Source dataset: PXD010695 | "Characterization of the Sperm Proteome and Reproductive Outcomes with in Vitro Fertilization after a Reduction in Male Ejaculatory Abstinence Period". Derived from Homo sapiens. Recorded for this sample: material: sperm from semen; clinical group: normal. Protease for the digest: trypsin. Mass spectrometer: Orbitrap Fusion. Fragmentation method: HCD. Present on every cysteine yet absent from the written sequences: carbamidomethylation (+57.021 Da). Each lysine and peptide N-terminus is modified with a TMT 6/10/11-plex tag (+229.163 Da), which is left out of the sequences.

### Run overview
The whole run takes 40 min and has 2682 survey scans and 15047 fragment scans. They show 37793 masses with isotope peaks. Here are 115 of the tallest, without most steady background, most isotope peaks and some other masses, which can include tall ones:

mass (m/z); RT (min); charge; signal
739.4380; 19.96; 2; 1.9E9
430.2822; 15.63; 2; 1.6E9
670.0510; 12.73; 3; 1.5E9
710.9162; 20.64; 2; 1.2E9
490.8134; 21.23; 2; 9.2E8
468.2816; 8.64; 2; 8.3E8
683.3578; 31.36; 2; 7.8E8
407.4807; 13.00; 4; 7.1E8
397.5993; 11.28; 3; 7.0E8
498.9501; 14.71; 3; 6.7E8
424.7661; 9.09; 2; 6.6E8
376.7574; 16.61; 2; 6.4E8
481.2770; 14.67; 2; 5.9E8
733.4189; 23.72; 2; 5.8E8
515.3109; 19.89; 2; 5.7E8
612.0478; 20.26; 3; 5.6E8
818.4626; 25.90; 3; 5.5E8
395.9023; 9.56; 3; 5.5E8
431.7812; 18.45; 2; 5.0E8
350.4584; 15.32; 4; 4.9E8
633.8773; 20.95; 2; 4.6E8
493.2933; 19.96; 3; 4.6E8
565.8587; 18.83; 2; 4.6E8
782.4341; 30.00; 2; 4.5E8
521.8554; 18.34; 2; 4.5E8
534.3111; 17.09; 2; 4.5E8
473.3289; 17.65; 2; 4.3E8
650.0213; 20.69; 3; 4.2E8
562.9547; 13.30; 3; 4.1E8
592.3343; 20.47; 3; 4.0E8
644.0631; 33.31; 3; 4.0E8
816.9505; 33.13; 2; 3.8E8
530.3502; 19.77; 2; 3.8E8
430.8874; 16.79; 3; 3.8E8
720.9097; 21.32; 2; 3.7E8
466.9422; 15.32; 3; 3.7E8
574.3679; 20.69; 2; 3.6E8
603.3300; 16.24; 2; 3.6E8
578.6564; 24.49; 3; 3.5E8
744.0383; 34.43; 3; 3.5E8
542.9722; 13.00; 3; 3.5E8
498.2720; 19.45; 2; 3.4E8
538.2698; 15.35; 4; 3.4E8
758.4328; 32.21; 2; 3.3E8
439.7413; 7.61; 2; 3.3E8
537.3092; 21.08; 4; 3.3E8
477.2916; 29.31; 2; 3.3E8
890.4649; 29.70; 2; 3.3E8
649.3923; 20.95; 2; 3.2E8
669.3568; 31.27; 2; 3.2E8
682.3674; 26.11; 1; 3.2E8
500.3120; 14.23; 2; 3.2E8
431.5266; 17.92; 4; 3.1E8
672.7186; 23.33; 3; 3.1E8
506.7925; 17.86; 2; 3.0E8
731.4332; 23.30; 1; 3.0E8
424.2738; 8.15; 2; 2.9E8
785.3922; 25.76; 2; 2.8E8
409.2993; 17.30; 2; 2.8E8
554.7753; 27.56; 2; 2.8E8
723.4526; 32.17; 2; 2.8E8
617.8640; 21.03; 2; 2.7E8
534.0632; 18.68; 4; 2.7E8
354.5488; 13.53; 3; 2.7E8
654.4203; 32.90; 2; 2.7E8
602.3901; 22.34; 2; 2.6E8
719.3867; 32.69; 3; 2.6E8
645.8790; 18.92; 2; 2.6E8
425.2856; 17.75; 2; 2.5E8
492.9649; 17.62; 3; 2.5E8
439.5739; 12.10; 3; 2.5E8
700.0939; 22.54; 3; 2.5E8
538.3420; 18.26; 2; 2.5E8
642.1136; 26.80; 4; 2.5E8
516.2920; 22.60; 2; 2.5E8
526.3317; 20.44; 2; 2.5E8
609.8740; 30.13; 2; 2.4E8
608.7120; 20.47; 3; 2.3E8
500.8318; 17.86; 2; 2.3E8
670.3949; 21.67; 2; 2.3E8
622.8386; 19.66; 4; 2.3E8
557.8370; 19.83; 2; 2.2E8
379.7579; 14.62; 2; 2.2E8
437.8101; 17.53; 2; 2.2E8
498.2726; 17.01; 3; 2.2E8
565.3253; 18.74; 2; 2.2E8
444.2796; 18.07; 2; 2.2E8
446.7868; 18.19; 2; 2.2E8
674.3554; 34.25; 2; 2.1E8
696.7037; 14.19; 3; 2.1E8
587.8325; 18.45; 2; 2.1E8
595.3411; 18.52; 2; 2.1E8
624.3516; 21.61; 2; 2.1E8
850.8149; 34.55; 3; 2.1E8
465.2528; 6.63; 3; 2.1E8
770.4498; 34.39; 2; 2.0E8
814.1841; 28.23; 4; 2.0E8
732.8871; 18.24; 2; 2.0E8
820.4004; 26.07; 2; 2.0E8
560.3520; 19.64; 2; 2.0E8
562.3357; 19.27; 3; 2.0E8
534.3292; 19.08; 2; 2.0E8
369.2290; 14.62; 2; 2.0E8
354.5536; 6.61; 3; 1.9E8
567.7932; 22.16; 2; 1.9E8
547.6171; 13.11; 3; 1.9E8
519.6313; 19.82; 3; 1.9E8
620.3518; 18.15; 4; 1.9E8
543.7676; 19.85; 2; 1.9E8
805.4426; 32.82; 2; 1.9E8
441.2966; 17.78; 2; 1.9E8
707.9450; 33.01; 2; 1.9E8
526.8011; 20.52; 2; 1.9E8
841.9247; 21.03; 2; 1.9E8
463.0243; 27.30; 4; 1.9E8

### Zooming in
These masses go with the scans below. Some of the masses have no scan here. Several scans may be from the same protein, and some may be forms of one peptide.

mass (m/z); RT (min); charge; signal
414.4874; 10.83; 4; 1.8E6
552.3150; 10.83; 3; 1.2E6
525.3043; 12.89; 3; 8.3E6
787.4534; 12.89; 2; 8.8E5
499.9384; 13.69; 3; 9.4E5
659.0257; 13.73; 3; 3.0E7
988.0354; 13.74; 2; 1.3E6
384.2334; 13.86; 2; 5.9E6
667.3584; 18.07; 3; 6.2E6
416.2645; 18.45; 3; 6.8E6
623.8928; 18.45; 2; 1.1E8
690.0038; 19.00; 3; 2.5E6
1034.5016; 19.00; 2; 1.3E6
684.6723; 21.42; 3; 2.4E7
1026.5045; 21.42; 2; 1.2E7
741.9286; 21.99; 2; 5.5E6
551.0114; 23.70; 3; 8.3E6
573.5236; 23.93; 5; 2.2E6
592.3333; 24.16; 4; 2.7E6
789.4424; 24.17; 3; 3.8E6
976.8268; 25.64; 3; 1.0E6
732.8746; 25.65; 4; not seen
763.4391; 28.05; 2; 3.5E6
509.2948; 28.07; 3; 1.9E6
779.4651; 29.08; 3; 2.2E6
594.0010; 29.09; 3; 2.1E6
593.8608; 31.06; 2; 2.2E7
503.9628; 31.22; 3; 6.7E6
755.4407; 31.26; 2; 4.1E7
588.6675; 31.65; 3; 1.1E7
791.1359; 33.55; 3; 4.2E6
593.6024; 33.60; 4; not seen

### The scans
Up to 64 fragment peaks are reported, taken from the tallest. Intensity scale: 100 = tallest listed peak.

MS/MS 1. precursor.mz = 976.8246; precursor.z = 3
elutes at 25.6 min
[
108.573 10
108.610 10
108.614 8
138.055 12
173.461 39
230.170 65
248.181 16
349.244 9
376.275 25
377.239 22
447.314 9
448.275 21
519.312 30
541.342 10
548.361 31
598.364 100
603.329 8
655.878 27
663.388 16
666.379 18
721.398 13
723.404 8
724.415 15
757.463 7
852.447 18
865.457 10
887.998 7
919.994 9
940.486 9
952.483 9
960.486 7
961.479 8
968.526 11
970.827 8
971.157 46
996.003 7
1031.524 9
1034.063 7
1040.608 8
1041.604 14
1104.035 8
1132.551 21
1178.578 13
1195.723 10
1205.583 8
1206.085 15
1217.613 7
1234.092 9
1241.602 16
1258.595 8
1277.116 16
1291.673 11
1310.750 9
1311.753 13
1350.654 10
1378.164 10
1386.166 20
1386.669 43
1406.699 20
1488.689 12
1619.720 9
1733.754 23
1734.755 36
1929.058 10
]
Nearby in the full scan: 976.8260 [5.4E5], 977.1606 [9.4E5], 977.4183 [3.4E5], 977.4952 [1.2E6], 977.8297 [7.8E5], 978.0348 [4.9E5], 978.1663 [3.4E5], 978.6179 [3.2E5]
Assignment: FAAFGESSSSGTEMN[Deamidated]NKNFSK 0.98
From: Tubulin polymerization-promoting protein family member 2 (TPPP2, P59282)
Annotated peaks:
376.28,y1
724.42,y4
541.34,y5^2
1195.72,y6
598.36,y6^2
1310.75,y7
655.88,y7^2
721.40,y8^2
1205.58,y18^2
377.24,b1
448.28,b2
519.31,b3
666.38,b4
723.40,b5
852.45,b6
1733.75,b15
349.24,a1
970.83,parent-H2O^3
971.16,parent-NH3^3
230.17,intact tag
1206.09,y18^2+i
1311.75,y7+i
1734.76,b15+i

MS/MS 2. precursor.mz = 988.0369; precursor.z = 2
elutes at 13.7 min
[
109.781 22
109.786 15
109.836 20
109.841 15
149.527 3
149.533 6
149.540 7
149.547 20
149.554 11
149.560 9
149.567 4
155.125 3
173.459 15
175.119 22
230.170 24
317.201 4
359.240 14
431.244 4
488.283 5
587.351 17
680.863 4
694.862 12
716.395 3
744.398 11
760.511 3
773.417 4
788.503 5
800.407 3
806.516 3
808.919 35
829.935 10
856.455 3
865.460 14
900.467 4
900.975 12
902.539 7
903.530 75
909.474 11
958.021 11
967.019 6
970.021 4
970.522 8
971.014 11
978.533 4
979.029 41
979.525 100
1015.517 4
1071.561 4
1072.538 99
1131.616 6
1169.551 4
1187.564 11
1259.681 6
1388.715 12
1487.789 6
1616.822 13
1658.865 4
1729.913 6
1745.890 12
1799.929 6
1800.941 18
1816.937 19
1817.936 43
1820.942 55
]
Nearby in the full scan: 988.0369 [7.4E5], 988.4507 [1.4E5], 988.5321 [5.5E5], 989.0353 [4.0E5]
Assignment: SNKDGGNQEVEIAR 0.99
From: cAMP-dependent protein kinase type II-alpha regulatory subunit (PRKAR2A, P13861)
Annotated peaks:
175.12,y1
359.24,y3
488.28,y4
587.35,y5
716.40,y6
1015.52,y9
1072.54,y10
1187.56,y11
1658.87,y13
829.94,y13^2
317.20,b1
431.24,b2
788.50,b3
903.53,b4
1131.62,b7
1259.68,b8
1388.72,b9
694.86,b9^2
1487.79,b10
744.40,b10^2
1616.82,b11
808.92,b11^2
1729.91,b12
865.46,b12^2
1800.94,b13
900.98,b13^2
1169.55,y11-H2O
800.41,b11-NH3^2
856.46,b12-H2O^2
760.51,a3
979.03,parent-H2O^2
979.53,parent-NH3^2
230.17,intact tag

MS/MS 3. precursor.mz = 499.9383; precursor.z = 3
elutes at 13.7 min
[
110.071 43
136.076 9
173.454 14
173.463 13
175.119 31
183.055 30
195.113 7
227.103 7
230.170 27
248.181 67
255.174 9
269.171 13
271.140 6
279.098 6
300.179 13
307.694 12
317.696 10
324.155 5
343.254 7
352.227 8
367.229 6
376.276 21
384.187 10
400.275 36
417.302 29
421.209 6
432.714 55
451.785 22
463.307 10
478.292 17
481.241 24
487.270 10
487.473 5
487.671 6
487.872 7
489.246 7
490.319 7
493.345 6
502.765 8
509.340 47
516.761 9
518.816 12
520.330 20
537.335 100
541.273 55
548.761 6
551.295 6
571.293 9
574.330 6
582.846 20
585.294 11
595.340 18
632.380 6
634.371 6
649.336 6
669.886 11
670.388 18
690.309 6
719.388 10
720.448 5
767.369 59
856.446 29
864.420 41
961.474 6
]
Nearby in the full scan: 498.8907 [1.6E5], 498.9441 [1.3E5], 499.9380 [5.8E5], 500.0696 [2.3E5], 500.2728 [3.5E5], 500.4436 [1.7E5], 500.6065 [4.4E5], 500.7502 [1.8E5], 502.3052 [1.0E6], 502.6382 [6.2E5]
Assignment: LGHPPPEPGPDR 0.99
From: cAMP-dependent protein kinase type II-alpha regulatory subunit (PRKAR2A, P13861)
Annotated peaks:
175.12,y1
541.27,y5
271.14,y5^2
767.37,y7
384.19,y7^2
864.42,y8
432.71,y8^2
961.47,y9
481.24,y9^2
343.25,b1
400.28,b2
537.34,b3
269.17,b3^2
317.70,b4^2
509.34,a3
195.11,internal PP
227.10,internal PE
324.16,internal PPE
421.21,internal PPPE
110.07,immonium H
230.17,intact tag

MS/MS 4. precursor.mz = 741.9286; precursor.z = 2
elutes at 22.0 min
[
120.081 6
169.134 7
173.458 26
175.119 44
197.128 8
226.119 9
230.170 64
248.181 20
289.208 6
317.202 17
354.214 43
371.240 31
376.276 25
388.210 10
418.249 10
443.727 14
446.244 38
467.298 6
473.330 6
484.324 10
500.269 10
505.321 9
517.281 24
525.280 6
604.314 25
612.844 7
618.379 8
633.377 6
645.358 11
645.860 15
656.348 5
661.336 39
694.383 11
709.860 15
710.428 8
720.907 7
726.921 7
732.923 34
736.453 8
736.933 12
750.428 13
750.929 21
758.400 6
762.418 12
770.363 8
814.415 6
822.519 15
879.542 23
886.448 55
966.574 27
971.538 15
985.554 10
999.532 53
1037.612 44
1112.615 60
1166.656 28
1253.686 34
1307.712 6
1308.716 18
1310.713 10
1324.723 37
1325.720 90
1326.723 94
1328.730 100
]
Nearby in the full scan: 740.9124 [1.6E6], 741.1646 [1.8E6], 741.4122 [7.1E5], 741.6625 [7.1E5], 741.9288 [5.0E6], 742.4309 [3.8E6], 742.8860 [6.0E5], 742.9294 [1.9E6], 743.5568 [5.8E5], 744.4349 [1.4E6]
Assignment: SEASGPQLLPVR 0.99
From: NAD kinase 2, mitochondrial (NADK2, Q4G0N4)
Annotated peaks:
175.12,y1
371.24,y3
484.32,y4
822.52,y7
879.54,y8
966.57,y9
1037.61,y10
1166.66,y11
317.20,b1
446.24,b2
517.28,b3
604.31,b4
661.34,b5
886.45,b7
999.53,b8
1112.62,b9
354.21,y3-NH3
467.30,y4-NH3
289.21,a1
418.25,a2
971.54,a8
732.92,parent-H2O^2
169.13,internal PV-CO
197.13,internal PV
226.12,internal PQ
230.17,intact tag

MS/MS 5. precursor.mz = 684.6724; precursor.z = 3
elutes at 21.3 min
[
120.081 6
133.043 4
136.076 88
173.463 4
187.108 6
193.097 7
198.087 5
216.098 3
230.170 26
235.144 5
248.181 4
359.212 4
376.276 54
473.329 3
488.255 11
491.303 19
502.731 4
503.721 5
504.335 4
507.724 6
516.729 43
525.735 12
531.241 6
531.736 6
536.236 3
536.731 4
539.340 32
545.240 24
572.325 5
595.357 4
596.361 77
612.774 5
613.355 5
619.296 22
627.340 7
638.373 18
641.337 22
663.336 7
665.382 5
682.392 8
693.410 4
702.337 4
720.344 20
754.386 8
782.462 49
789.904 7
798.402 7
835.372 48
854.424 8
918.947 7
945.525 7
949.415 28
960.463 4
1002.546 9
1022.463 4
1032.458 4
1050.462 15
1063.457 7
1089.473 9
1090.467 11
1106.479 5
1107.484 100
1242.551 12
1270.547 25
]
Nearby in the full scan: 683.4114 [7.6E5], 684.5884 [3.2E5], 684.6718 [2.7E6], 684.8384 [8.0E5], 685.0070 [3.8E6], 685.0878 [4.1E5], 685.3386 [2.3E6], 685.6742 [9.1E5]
Assignment: EEMTDNTGYVSGYK 0.99
From: Tubulin polymerization-promoting protein family member 2 (TPPP2, P59282)
Annotated peaks:
376.28,y1
539.34,y2
596.36,y3
782.46,y5
945.53,y6
1002.55,y7
359.21,b1
488.26,b2
619.30,b3
720.34,b4
835.37,b5
949.42,b6
1050.46,b7
1107.48,b8
1270.55,b9
665.38,y4-H2O
702.34,b4-H2O
1032.46,b7-H2O
1089.47,b8-H2O
1090.47,b8-NH3
1022.46,a7
1242.55,a9
187.11,internal VS
198.09,internal NT-H2O
216.10,internal NT
136.08,immonium Y
230.17,intact tag

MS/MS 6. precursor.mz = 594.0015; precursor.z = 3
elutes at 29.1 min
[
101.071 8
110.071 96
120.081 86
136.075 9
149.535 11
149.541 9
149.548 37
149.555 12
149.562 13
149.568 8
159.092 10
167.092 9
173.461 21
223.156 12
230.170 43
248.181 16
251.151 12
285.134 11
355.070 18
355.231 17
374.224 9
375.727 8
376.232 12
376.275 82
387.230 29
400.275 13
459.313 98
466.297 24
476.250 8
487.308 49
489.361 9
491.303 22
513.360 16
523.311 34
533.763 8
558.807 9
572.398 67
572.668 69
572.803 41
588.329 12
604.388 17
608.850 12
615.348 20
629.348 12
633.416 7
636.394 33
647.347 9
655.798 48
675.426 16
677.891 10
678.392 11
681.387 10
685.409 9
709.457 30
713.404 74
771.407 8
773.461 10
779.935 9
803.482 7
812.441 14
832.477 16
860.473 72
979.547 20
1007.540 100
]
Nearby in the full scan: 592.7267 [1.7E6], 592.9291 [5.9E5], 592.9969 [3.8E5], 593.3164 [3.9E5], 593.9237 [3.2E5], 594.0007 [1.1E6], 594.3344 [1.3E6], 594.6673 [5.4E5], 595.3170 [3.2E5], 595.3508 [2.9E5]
Assignment: GSIPEFFHIM[Oxidation]K 0.99
From: L-aminoadipate-semialdehyde dehydrogenase-phosphopantetheinyl transferase (AASDHPPT, Q9NRN7)
Annotated peaks:
376.28,y1
523.31,y2
636.39,y3
773.46,y4
387.23,y4^2
647.35,y8^2
374.22,b2
487.31,b3
713.40,b5
860.47,b6
1007.54,b7
572.80,b8^2
629.35,b9^2
572.40,y3-CH4SO
709.46,y4-CH4SO
355.23,y4-CH4SO^2
615.35,y8-CH4SO^2
459.31,a3
685.41,a5
832.48,a6
979.55,a7
572.67,parent-CH4SO^3
588.33,parent-NH3^3
223.16,internal HI-CO
251.15,internal HI
285.13,internal FH
110.07,immonium H
120.08,immonium F
230.17,intact tag

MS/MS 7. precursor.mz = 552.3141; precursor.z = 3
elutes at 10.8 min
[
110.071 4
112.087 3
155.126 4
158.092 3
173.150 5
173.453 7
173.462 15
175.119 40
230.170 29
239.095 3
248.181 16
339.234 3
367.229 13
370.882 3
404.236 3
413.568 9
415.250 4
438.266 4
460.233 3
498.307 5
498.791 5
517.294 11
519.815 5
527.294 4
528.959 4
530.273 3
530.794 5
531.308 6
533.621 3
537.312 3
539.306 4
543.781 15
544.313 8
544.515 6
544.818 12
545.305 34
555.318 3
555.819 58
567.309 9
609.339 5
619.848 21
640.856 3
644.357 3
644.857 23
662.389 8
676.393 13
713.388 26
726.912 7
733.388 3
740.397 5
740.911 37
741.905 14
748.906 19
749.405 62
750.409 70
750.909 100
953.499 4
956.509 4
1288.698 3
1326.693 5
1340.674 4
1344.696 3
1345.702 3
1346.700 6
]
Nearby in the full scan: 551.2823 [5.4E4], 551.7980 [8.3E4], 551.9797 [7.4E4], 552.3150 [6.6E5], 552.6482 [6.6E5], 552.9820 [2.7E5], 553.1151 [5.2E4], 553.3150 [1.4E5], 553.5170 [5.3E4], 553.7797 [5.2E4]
Assignment: HAEAKDQLER 0.99
From: Outer dynein arm-docking complex subunit 3 (ODAD3, A5D8V7)
Annotated peaks:
175.12,y1
545.31,y4
544.82,y7^2
609.34,y8^2
1288.70,y9
644.86,y9^2
367.23,b1
438.27,b2
567.31,b3
498.31,b5^2
555.82,b6^2
619.85,b7^2
676.39,b8^2
740.91,b9^2
158.09,y1-NH3
527.29,y4-H2O
339.23,a1
110.07,immonium H
112.09,immonium R-NH3
230.17,intact tag

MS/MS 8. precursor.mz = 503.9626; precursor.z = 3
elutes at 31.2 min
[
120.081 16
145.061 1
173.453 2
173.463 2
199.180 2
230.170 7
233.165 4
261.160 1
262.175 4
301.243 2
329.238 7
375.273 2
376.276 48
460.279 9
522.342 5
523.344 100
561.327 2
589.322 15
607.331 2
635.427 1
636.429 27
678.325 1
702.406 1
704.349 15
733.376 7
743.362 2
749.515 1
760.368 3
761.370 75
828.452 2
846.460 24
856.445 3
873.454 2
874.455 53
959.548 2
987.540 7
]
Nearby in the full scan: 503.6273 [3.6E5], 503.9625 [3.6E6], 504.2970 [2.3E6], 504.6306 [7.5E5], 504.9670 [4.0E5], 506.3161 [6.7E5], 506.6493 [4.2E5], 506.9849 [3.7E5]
Assignment: VMEN[Deamidated]GLLFK 0.99
From: Glycerol-3-phosphate dehydrogenase 1-like protein (GPD1L, Q8N335)
Annotated peaks:
376.28,y1
523.34,y2
262.18,y2^2
636.43,y3
749.52,y4
329.24,b1
460.28,b2
589.32,b3
704.35,b4
761.37,b5
874.46,b6
987.54,b7
743.36,b5-H2O
856.45,b6-H2O
301.24,a1
561.33,a3
733.38,a5
846.46,a6
959.55,a7
233.17,internal LF-CO
261.16,internal LF
120.08,immonium F
230.17,intact tag

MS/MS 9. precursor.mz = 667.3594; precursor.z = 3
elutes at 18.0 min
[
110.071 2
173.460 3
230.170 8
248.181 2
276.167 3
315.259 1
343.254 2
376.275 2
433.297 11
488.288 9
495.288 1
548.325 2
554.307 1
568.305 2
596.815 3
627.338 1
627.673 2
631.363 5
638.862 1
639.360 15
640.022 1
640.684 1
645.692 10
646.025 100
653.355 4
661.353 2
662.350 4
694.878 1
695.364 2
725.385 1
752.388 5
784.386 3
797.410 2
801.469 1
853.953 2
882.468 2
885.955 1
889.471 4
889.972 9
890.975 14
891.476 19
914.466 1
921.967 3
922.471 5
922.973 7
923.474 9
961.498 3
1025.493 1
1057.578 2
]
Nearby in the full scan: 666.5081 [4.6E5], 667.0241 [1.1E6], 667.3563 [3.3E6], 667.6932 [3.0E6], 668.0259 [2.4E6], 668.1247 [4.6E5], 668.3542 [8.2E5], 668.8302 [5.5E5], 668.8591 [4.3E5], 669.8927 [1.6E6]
Assignment: LCKDCGIM[Oxidation]DGK 0.99
From: Tubulin polymerization-promoting protein family member 2 (TPPP2, P59282)
Annotated peaks:
376.28,y1
433.30,y2
548.33,y3
695.36,y4
1025.49,y7
343.25,b1
488.29,b4^2
568.31,b5^2
596.82,b6^2
653.36,b7^2
784.39,b9^2
631.36,y4-CH4SO
801.47,y6-CH4SO
961.50,y7-CH4SO
315.26,a1
646.03,parent-CH4SO^3
661.35,parent-H2O^3
230.17,intact tag

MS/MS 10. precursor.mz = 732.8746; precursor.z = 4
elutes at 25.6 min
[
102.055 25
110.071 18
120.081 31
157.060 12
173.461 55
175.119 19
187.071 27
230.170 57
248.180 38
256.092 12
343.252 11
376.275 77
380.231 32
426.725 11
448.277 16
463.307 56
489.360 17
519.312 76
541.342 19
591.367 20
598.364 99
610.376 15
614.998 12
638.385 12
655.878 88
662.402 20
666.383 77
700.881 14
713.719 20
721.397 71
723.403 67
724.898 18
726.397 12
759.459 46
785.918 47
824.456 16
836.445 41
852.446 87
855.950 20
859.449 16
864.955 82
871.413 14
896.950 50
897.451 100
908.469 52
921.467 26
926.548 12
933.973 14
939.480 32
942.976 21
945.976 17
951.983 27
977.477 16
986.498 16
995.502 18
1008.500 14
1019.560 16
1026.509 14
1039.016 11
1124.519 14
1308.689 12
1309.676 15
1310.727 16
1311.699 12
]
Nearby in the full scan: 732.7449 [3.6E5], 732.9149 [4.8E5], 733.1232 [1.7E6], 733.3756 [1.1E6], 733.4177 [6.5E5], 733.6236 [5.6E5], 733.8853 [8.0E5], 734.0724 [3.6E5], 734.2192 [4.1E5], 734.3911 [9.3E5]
Same neutral mass as scan 1, in a different charge state and at about the same time. The peaks in common include that scan's b4, b5, b6, y1, y5^2, y6^2, y7^2 and y8^2.
Assignment: FAAFGESSSSGTEMN[Deamidated]NKNFSK 0.90 or FAAFGESSSSGTEMNN[Deamidated]KNFSK 0.05
From: Tubulin polymerization-promoting protein family member 2 (TPPP2, P59282)
Annotated peaks (first sequence):
376.28,y1
463.31,y2
610.38,y3
541.34,y5^2
598.36,y6^2
655.88,y7^2
721.40,y8^2
785.92,y9^2
836.45,y10^2
864.96,y11^2
908.47,y12^2
951.98,y13^2
995.50,y14^2
1039.02,y15^2
448.28,b2
519.31,b3
666.38,b4
723.40,b5
852.45,b6
939.48,b7
1026.51,b8
855.95,y11-H2O^2
942.98,y13-H2O^2
986.50,y14-H2O^2
921.47,b7-H2O
1008.50,b8-H2O
638.39,a4
187.07,internal GE
102.06,immonium E
120.08,immonium F
230.17,intact tag

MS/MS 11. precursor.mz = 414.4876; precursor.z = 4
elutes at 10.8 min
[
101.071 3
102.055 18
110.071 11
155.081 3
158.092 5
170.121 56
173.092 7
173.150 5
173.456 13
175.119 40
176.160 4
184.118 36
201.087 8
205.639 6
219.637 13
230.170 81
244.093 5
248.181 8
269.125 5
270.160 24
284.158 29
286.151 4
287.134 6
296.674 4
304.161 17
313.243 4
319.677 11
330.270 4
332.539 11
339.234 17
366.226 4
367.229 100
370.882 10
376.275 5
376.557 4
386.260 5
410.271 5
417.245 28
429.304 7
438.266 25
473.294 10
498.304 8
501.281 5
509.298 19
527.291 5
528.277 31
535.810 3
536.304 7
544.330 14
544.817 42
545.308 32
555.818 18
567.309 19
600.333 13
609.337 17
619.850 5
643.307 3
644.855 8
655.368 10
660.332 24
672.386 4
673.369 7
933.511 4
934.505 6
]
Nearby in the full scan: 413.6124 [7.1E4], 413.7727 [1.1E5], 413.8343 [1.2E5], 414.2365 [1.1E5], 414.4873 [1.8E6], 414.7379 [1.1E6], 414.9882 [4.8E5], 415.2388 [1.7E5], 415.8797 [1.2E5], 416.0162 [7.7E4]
The same neutral mass as scan 7, in a different charge state and at about the same time. The peaks in common include that scan's b5^2, b6^2, b7^2, y1, y4, y7^2, y8^2 and y9^2.
Assignment: HAEAKDQLER 0.99
From: Outer dynein arm-docking complex subunit 3 (ODAD3, A5D8V7)
Annotated peaks:
175.12,y1
304.16,y2
417.25,y3
545.31,y4
660.33,y5
509.30,y6^2
544.82,y7^2
609.34,y8^2
644.86,y9^2
367.23,b1
184.12,b1^2
438.27,b2
219.64,b2^2
567.31,b3
284.16,b3^2
319.68,b4^2
498.30,b5^2
332.54,b5^3
555.82,b6^2
370.88,b6^3
619.85,b7^2
158.09,y1-NH3
286.15,y2-H2O
287.13,y2-NH3
527.29,y4-H2O
528.28,y4-NH3
643.31,y5-NH3
535.81,y7-H2O^2
536.30,y7-NH3^2
600.33,y8-H2O^2
339.23,a1
410.27,a2
173.09,internal AE-CO
201.09,internal AE
244.09,internal DQ
429.30,internal AK
473.29,internal KD
544.33,internal AKD
672.39,internal AKDQ
673.37,internal EAKD
101.07,immonium Q
102.06,immonium E
110.07,immonium H
230.17,intact tag

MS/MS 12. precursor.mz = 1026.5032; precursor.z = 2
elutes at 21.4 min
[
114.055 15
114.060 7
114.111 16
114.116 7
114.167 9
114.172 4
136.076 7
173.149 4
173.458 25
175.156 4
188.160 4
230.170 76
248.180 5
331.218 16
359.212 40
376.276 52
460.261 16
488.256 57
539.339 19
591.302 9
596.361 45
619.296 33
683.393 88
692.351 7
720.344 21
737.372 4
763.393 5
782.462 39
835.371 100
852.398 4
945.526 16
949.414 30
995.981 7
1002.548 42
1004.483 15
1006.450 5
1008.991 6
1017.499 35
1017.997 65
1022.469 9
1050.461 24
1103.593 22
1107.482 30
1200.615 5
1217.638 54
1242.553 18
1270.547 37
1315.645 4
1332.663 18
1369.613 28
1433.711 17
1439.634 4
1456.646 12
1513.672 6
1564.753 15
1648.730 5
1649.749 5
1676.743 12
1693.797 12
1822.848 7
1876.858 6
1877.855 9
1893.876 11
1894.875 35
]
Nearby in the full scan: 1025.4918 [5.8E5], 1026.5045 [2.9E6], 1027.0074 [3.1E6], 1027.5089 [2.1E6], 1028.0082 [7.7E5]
Same neutral mass as scan 5, in a different charge state and at about the same time. Recurring here: that scan's b8, b9, y1, y2, y3, y5, y6 and y7.
Assignment: EEMTDNTGYVSGYK 0.99
From: Tubulin polymerization-promoting protein family member 2 (TPPP2, P59282)
Annotated peaks:
376.28,y1
539.34,y2
596.36,y3
683.39,y4
782.46,y5
945.53,y6
1002.55,y7
1103.59,y8
1217.64,y9
1332.66,y10
1433.71,y11
1564.75,y12
1693.80,y13
359.21,b1
488.26,b2
619.30,b3
720.34,b4
835.37,b5
949.41,b6
1050.46,b7
1107.48,b8
1270.55,b9
1369.61,b10
1456.65,b11
1513.67,b12
1676.74,b13
1200.62,y9-NH3
1315.65,y10-NH3
331.22,a1
460.26,a2
591.30,a3
692.35,a4
1022.47,a7
1242.55,a9
1648.73,a13
1017.50,parent-H2O^2
1018.00,parent-NH3^2
136.08,immonium Y
230.17,intact tag

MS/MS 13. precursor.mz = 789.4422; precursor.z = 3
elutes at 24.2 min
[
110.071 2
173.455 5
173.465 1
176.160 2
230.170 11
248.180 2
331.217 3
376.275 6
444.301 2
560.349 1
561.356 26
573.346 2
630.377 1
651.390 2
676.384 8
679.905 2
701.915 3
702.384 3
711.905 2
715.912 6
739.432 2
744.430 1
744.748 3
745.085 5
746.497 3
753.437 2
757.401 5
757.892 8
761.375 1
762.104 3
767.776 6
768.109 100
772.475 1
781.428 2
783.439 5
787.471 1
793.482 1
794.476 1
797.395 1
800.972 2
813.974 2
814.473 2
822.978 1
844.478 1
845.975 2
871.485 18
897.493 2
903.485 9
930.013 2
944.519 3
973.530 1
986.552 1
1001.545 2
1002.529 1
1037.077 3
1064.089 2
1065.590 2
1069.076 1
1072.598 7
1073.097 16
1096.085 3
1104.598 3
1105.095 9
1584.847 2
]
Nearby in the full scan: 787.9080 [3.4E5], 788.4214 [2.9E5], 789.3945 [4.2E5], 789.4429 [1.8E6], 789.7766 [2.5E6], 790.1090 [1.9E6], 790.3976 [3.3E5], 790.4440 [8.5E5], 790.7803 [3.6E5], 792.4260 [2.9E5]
Assignment: TIEELEKEM[Oxidation]LN[Deamidated]GQK 0.99
From: Glycerol-3-phosphate dehydrogenase 1-like protein (GPD1L, Q8N335)
Annotated peaks:
376.28,y1
561.36,y3
676.38,y4
711.91,y8^2
897.49,y11^2
331.22,b1
444.30,b2
573.35,b3
702.38,b4
944.52,b6
651.39,b7^2
715.91,b8^2
845.98,b10^2
903.49,b11^2
1001.55,y7-CH4SO
679.91,y8-CH4SO^2
768.11,parent-CH4SO^3
783.44,parent-H2O^3
230.17,intact tag

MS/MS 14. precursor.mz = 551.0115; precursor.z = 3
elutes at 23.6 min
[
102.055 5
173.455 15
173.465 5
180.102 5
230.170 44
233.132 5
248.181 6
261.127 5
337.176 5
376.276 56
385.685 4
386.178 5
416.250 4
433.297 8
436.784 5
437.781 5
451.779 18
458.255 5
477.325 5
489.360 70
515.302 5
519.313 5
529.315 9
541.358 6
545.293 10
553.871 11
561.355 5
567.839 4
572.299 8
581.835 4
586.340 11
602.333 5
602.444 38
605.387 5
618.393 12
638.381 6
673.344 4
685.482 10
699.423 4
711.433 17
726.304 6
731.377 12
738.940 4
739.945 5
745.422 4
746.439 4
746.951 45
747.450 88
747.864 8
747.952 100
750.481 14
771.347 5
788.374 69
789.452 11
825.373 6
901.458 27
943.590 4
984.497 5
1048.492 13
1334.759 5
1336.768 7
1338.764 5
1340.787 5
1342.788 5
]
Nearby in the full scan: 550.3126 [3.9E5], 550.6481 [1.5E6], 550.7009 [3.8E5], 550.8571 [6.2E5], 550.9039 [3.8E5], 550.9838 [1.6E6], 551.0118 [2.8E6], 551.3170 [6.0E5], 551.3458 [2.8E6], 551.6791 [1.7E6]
Assignment: WEKPYLK 0.95
From: Outer dynein arm-docking complex subunit 3 (ODAD3, A5D8V7)
Annotated peaks:
376.28,y1
489.36,y2
553.87,y5^2
618.39,y6^2
416.25,b1
545.29,b2
451.78,b3^2
581.84,b5^2
638.38,b6^2
102.06,immonium E
230.17,intact tag

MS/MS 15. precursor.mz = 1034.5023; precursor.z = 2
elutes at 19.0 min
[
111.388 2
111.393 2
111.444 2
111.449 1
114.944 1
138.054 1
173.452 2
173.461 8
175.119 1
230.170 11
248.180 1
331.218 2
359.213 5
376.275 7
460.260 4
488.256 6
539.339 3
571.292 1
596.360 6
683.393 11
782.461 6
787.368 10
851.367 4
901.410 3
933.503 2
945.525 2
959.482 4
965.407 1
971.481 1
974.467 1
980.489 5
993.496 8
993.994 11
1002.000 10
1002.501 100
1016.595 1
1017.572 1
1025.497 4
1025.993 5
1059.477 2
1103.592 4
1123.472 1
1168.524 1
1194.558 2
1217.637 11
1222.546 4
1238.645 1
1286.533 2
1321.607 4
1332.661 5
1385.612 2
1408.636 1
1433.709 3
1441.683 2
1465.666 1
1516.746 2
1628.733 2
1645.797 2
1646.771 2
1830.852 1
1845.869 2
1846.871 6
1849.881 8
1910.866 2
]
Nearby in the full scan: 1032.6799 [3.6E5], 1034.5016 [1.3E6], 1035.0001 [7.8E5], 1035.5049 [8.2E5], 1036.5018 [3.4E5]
Against scan 5, this peptide measures about 15.99 Da heavier. The peaks in common include that scan's b1, b2, y1, y2, y3, y5 and y6. Moved by the same mass: scan 5's b5 to 851.37, b6 to 965.41, b8 to 1123.47, b9 to 1286.53.
Assignment: EEM[Oxidation]TDNTGYVSGYK 0.99
From: Tubulin polymerization-promoting protein family member 2 (TPPP2, P59282)
Annotated peaks:
376.28,y1
539.34,y2
596.36,y3
683.39,y4
782.46,y5
945.53,y6
1103.59,y8
1217.64,y9
1332.66,y10
1433.71,y11
359.21,b1
488.26,b2
851.37,b5
965.41,b6
1123.47,b8
1286.53,b9
1385.61,b10
1516.75,y12-CH4SO
1645.80,y13-CH4SO
571.29,b3-CH4SO
787.37,b5-CH4SO
901.41,b6-CH4SO
1059.48,b8-CH4SO
1222.55,b9-CH4SO
1321.61,b10-CH4SO
1408.64,b11-CH4SO
1465.67,b12-CH4SO
1628.73,b13-CH4SO
331.22,a1
460.26,a2
1002.50,parent-CH4SO^2
1025.50,parent-H2O^2
1025.99,parent-NH3^2
230.17,intact tag

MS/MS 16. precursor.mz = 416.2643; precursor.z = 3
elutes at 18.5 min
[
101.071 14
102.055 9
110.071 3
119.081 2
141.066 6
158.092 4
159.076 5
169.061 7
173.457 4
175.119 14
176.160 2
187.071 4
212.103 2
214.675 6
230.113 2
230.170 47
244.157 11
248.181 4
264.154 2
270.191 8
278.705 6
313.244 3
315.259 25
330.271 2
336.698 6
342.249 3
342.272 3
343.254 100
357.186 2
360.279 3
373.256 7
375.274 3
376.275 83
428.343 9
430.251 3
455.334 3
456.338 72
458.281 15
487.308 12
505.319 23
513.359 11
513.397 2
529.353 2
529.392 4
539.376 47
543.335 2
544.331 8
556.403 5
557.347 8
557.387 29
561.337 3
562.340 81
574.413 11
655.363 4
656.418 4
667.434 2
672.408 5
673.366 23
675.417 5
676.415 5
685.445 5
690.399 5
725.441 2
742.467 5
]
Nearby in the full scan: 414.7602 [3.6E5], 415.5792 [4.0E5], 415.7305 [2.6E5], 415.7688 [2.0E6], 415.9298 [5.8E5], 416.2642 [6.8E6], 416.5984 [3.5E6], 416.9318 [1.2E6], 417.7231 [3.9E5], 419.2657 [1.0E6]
Assignment: IITQGEK 0.99
From: cAMP-dependent protein kinase type II-alpha regulatory subunit (PRKAR2A, P13861)
Annotated peaks:
376.28,y1
505.32,y2
562.34,y3
690.40,y4
343.25,b1
456.34,b2
557.39,b3
685.45,b4
742.47,b5
487.31,y2-H2O
244.16,y2-H2O^2
544.33,y3-H2O
673.37,y4-NH3
336.70,y4-H2O^2
539.38,b3-H2O
667.43,b4-H2O
725.44,b5-NH3
315.26,a1
428.34,a2
529.39,a3
159.08,internal GE-CO
169.06,internal GE-H2O
187.07,internal GE
212.10,internal TQ-H2O
230.11,internal TQ
101.07,immonium Q
102.06,immonium E
230.17,intact tag

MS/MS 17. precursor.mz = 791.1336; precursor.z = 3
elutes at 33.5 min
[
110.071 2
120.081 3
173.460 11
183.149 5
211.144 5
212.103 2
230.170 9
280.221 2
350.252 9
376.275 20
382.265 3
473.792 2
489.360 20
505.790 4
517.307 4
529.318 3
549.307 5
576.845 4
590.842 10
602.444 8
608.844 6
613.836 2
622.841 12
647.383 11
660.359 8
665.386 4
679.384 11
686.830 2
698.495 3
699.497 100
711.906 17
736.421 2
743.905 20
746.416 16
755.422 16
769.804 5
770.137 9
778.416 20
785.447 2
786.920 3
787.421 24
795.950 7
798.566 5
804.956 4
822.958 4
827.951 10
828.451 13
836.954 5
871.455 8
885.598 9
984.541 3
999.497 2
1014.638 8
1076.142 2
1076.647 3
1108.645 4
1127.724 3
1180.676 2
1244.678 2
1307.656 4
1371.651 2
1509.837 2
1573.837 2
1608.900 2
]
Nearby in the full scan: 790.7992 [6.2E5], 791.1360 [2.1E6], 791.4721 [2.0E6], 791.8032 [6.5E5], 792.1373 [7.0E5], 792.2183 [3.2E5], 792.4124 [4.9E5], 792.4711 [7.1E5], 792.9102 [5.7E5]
Assignment: KM[Oxidation]FESFIESVPLLK 0.99
From: cAMP-dependent protein kinase type II-alpha regulatory subunit (PRKAR2A, P13861)
Annotated peaks:
376.28,y1
489.36,y2
602.44,y3
699.50,y4
350.25,y4^2
798.57,y5
885.60,y6
1014.64,y7
1127.72,y8
505.79,b4^2
549.31,b5^2
1244.68,b6
622.84,b6^2
679.38,b7^2
743.91,b8^2
1573.84,b9
787.42,b9^2
836.95,b10^2
1180.68,b6-CH4SO
613.84,b6-H2O^2
1509.84,b9-CH4SO
778.42,b9-H2O^2
1608.90,b10-CH4SO
827.95,b10-H2O^2
769.80,parent-CH4SO^3
183.15,internal PL-CO
211.14,internal PL
120.08,immonium F
230.17,intact tag
770.14,parent-CH4SO^3+i
828.45,b10-H2O^2+i

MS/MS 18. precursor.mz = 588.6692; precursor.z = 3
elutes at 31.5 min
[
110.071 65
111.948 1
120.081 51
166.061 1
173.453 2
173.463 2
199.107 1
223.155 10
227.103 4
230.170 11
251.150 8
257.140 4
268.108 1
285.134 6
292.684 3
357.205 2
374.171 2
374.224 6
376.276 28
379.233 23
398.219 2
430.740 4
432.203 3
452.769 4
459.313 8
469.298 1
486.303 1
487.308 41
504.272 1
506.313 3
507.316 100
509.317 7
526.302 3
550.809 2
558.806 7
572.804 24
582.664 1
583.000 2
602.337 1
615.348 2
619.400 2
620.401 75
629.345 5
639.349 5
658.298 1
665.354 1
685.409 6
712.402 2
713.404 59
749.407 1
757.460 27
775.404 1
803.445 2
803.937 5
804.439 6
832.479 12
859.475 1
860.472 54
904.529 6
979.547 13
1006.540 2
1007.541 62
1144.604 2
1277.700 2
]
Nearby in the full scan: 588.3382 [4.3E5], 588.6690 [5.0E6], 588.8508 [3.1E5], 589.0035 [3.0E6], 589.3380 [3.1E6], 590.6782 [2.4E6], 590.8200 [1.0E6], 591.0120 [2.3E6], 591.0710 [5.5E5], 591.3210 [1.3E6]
Relative to scan 6, this peptide measures about 16.00 Da lighter. Shared peaks include scan 6's b2, b3, b5, b6, b7, b8^2, b9^2 and y1. Moved by the same mass, divided by the ion's charge: that scan's y2 to 507.32, y3 to 620.40, y4 to 757.46, y4^2 to 379.23, y8^2 to 639.35.
Assignment: GSIPEFFHIMK 0.99
From: L-aminoadipate-semialdehyde dehydrogenase-phosphopantetheinyl transferase (AASDHPPT, Q9NRN7)
Annotated peaks:
376.28,y1
507.32,y2
620.40,y3
757.46,y4
379.23,y4^2
904.53,y5
452.77,y5^2
526.30,y6^2
1277.70,y8
639.35,y8^2
374.22,b2
487.31,b3
713.40,b5
860.47,b6
1007.54,b7
1144.60,b8
572.80,b8^2
629.35,b9^2
469.30,b3-H2O
459.31,a3
685.41,a5
832.48,a6
979.55,a7
582.66,parent-H2O^3
199.11,internal PE-CO
223.16,internal HI-CO
227.10,internal PE
251.15,internal HI
257.14,internal FH-CO
285.13,internal FH
374.17,internal PEF
398.22,internal FHI
432.20,internal FFH
658.30,internal PEFFH
110.07,immonium H
120.08,immonium F
230.17,intact tag
583.00,parent-H2O^3+i

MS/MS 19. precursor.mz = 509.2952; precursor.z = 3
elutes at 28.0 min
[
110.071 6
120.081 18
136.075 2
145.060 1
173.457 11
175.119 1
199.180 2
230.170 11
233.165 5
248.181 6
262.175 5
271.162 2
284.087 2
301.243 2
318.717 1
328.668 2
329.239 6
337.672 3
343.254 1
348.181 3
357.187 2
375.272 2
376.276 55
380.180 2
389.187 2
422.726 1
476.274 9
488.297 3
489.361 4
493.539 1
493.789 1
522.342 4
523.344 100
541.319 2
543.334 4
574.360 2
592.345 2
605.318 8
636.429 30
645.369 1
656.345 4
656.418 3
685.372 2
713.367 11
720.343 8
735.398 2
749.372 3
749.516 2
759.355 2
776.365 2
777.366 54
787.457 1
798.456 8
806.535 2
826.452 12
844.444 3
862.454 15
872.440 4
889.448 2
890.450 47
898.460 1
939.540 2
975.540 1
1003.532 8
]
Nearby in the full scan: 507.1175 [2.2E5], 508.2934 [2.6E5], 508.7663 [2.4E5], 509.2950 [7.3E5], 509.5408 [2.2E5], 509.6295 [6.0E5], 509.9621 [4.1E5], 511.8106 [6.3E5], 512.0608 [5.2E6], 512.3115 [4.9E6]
Compared with scan 8, the neutral mass is about 16.00 Da heavier. Shared peaks include that scan's b1, y1, y2, y2^2, y3 and y4. Shifted by that mass: scan 8's b2 to 476.27, b3 to 605.32, b4 to 720.34, b5 to 777.37, b6 to 890.45.
Assignment: VM[Oxidation]EN[Deamidated]GLLFK 0.99
From: Glycerol-3-phosphate dehydrogenase 1-like protein (GPD1L, Q8N335)
Annotated peaks:
376.28,y1
523.34,y2
262.18,y2^2
636.43,y3
318.72,y3^2
749.52,y4
806.54,y5
329.24,b1
476.27,b2
605.32,b3
720.34,b4
777.37,b5
890.45,b6
1003.53,b7
541.32,b3-CH4SO
656.35,b4-CH4SO
713.37,b5-CH4SO
759.36,b5-H2O
826.45,b6-CH4SO
872.44,b6-H2O
939.54,b7-CH4SO
301.24,a1
749.37,a5
862.45,a6
975.54,a7
120.08,immonium F
230.17,intact tag

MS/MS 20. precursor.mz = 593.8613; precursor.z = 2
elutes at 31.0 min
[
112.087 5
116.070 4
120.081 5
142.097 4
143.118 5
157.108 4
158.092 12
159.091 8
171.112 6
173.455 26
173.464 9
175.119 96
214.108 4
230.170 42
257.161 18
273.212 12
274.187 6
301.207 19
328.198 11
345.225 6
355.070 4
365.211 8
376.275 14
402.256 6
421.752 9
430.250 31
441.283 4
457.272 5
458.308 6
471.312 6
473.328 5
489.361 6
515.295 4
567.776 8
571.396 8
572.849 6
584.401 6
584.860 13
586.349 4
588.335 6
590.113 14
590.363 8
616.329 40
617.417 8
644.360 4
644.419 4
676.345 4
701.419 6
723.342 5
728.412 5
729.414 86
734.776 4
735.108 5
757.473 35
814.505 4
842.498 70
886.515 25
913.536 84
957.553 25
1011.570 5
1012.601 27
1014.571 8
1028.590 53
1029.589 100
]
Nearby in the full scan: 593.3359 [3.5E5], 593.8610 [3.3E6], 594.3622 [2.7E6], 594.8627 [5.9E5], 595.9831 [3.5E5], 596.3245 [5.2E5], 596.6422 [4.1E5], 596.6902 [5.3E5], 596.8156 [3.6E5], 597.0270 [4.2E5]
Assignment: AEWLLAVR 0.99
From: L-aminoadipate-semialdehyde dehydrogenase-phosphopantetheinyl transferase (AASDHPPT, Q9NRN7)
Annotated peaks:
175.12,y1
274.19,y2
345.23,y3
458.31,y4
571.40,y5
757.47,y6
886.52,y7
301.21,b1
430.25,b2
616.33,b3
729.41,b4
842.50,b5
913.54,b6
1012.60,b7
157.11,y1-H2O
158.09,y1-NH3
257.16,y2-NH3
328.20,y3-NH3
441.28,y4-NH3
273.21,a1
402.26,a2
588.34,a3
701.42,a4
814.51,a5
584.86,parent-H2O^2
143.12,internal AV-CO
171.11,internal AV
112.09,immonium R-NH3
159.09,immonium W
230.17,intact tag

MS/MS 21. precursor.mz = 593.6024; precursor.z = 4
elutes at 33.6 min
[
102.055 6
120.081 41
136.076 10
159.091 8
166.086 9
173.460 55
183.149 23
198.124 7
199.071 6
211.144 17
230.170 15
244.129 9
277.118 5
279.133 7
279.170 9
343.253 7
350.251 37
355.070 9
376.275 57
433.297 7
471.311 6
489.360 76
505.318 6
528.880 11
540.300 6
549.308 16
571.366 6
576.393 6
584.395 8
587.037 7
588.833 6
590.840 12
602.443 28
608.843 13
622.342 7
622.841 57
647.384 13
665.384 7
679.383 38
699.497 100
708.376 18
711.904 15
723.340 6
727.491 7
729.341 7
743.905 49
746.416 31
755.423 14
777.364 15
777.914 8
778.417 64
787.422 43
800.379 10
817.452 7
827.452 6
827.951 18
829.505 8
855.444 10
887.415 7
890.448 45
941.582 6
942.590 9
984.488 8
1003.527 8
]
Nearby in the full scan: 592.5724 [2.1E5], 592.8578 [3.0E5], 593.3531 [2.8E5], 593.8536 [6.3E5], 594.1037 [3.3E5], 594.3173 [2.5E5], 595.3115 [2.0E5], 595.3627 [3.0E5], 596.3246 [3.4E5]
The same neutral mass as scan 17, in a different charge state and at about the same time. Recurring here: scan 17's b7^2, b8^2, b9^2, y1, y2, y3, y4 and y4^2.
Assignment: KM[Oxidation]FESFIESVPLLK 0.99
From: cAMP-dependent protein kinase type II-alpha regulatory subunit (PRKAR2A, P13861)
Annotated peaks:
376.28,y1
489.36,y2
602.44,y3
699.50,y4
350.25,y4^2
549.31,b5^2
622.84,b6^2
679.38,b7^2
743.91,b8^2
787.42,b9^2
540.30,b5-H2O^2
778.42,b9-H2O^2
827.95,b10-H2O^2
183.15,internal PL-CO
211.14,internal PL
277.12,internal FE
102.06,immonium E
120.08,immonium F
230.17,intact tag

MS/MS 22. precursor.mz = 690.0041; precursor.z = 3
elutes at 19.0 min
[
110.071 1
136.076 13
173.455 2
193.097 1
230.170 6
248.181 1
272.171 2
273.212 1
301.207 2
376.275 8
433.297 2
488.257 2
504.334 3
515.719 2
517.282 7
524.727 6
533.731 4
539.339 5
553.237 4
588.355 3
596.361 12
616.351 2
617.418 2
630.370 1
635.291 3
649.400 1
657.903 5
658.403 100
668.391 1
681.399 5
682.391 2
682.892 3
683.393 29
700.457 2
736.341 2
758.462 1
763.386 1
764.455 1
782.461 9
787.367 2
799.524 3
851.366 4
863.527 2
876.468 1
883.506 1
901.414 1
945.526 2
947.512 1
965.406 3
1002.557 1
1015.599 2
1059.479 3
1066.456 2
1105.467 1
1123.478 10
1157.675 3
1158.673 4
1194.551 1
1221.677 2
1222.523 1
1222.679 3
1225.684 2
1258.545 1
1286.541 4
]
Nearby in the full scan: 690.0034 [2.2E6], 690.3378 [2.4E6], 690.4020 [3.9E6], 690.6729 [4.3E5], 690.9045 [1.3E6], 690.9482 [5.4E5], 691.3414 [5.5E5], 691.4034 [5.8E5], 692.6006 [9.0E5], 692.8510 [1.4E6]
Same neutral mass as scan 15, at another charge and at about the same time. The peaks in common include that scan's b8, b9, y1, y2, y3, y4, y5 and y6.
Assignment: EEM[Oxidation]TDNTGYVSGYK 0.99
From: Tubulin polymerization-promoting protein family member 2 (TPPP2, P59282)
Annotated peaks:
376.28,y1
539.34,y2
596.36,y3
683.39,y4
782.46,y5
945.53,y6
488.26,b2
635.29,b3
736.34,b4
851.37,b5
965.41,b6
1066.46,b7
1123.48,b8
1286.54,b9
764.46,y5-H2O
787.37,b5-CH4SO
901.41,b6-CH4SO
1059.48,b8-CH4SO
1105.47,b8-H2O
1258.55,a9
136.08,immonium Y
230.17,intact tag
Likely co-fragmented peptide: ATDVM[Oxidation]IAGK, 2+, precursor 690.40. Ions: y2 433.30, y3 504.33, b3 517.28, b4 616.35, y4 617.42, b5 763.39, y6 863.53, b6 876.47, b7 947.51

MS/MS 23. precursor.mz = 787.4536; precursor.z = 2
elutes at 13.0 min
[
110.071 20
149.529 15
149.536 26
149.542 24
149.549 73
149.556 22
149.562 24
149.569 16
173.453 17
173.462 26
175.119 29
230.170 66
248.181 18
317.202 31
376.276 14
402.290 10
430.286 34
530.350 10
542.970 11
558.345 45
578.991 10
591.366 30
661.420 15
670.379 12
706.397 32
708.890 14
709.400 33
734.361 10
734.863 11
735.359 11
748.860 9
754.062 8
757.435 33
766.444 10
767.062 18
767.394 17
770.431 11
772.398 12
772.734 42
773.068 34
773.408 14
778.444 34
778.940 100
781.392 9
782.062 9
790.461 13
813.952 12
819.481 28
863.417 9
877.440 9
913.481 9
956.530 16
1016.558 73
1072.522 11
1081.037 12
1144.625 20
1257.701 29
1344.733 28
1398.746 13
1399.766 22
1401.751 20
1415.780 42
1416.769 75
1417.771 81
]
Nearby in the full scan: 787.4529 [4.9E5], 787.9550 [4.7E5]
Assignment: SIQPEEKER 0.99
From: L-aminoadipate-semialdehyde dehydrogenase-phosphopantetheinyl transferase (AASDHPPT, Q9NRN7)
Annotated peaks:
175.12,y1
661.42,y3
790.46,y4
1016.56,y6
1144.63,y7
1257.70,y8
317.20,b1
430.29,b2
558.35,b3
913.48,b6
402.29,a2
530.35,a3
778.44,parent-H2O^2
778.94,parent-NH3^2
230.17,intact tag

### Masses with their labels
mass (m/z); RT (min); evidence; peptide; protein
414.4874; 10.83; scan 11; HAEAKDQLER; ODAD3
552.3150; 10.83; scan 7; HAEAKDQLER; ODAD3
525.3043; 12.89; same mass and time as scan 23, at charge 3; SIQPEEKER; AASDHPPT
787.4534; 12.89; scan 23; SIQPEEKER; AASDHPPT
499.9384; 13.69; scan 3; LGHPPPEPGPDR; PRKAR2A
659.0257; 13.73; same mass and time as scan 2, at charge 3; SNKDGGNQEVEIAR; PRKAR2A
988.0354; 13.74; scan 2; SNKDGGNQEVEIAR; PRKAR2A
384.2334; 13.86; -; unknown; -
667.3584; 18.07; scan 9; LCKDCGIM[Oxidation]DGK; TPPP2
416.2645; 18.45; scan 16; IITQGEK; PRKAR2A
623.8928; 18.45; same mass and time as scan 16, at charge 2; IITQGEK; PRKAR2A
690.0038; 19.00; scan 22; EEM[Oxidation]TDNTGYVSGYK; TPPP2
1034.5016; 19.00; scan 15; EEM[Oxidation]TDNTGYVSGYK; TPPP2
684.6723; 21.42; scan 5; EEMTDNTGYVSGYK; TPPP2
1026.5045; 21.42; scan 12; EEMTDNTGYVSGYK; TPPP2
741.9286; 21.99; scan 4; SEASGPQLLPVR; NADK2
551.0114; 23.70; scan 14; WEKPYLK; ODAD3
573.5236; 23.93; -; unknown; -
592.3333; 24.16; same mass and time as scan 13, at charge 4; TIEELEKEM[Oxidation]LN[Deamidated]GQK; GPD1L
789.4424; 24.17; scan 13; TIEELEKEM[Oxidation]LN[Deamidated]GQK; GPD1L
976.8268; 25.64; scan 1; FAAFGESSSSGTEMN[Deamidated]NKNFSK; TPPP2
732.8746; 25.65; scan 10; FAAFGESSSSGTEMN[Deamidated]NKNFSK (site uncertain); TPPP2
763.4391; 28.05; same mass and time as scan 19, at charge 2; VM[Oxidation]EN[Deamidated]GLLFK; GPD1L
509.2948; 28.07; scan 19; VM[Oxidation]EN[Deamidated]GLLFK; GPD1L
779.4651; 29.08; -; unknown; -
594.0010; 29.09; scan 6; GSIPEFFHIM[Oxidation]K; AASDHPPT
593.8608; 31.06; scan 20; AEWLLAVR; AASDHPPT
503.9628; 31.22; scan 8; VMEN[Deamidated]GLLFK; GPD1L
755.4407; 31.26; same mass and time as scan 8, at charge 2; VMEN[Deamidated]GLLFK; GPD1L
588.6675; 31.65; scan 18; GSIPEFFHIMK; AASDHPPT
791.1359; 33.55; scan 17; KM[Oxidation]FESFIESVPLLK; PRKAR2A
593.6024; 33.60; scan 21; KM[Oxidation]FESFIESVPLLK; PRKAR2A

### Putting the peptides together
- Scans 1, 5, 9, 10, 12, 15 and 22: 3 peptides of Tubulin polymerization-promoting protein family member 2 (TPPP2, P59282). These scans cover residues 12-43 and 147-160 of its 170 residues.
- Scans 2, 3, 16, 17 and 21: 4 peptides of cAMP-dependent protein kinase type II-alpha regulatory subunit (PRKAR2A, P13861). These scans cover residues 59-70, 250-263, 288-294 and 316-329 of its 404 residues.
- Scans 6, 18, 20 and 23: 3 peptides of L-aminoadipate-semialdehyde dehydrogenase-phosphopantetheinyl transferase (AASDHPPT, Q9NRN7). These scans cover residues 31-47 and 139-149 of its 309 residues.
- Scans 7, 11 and 14: 2 peptides of Outer dynein arm-docking complex subunit 3 (ODAD3, A5D8V7). These scans cover residues 137-143 and 445-454 of its 595 residues.
- Scans 8, 13 and 19: 2 peptides of Glycerol-3-phosphate dehydrogenase 1-like protein (GPD1L, Q8N335). These scans cover residues 172-180 and 285-298 of its 351 residues.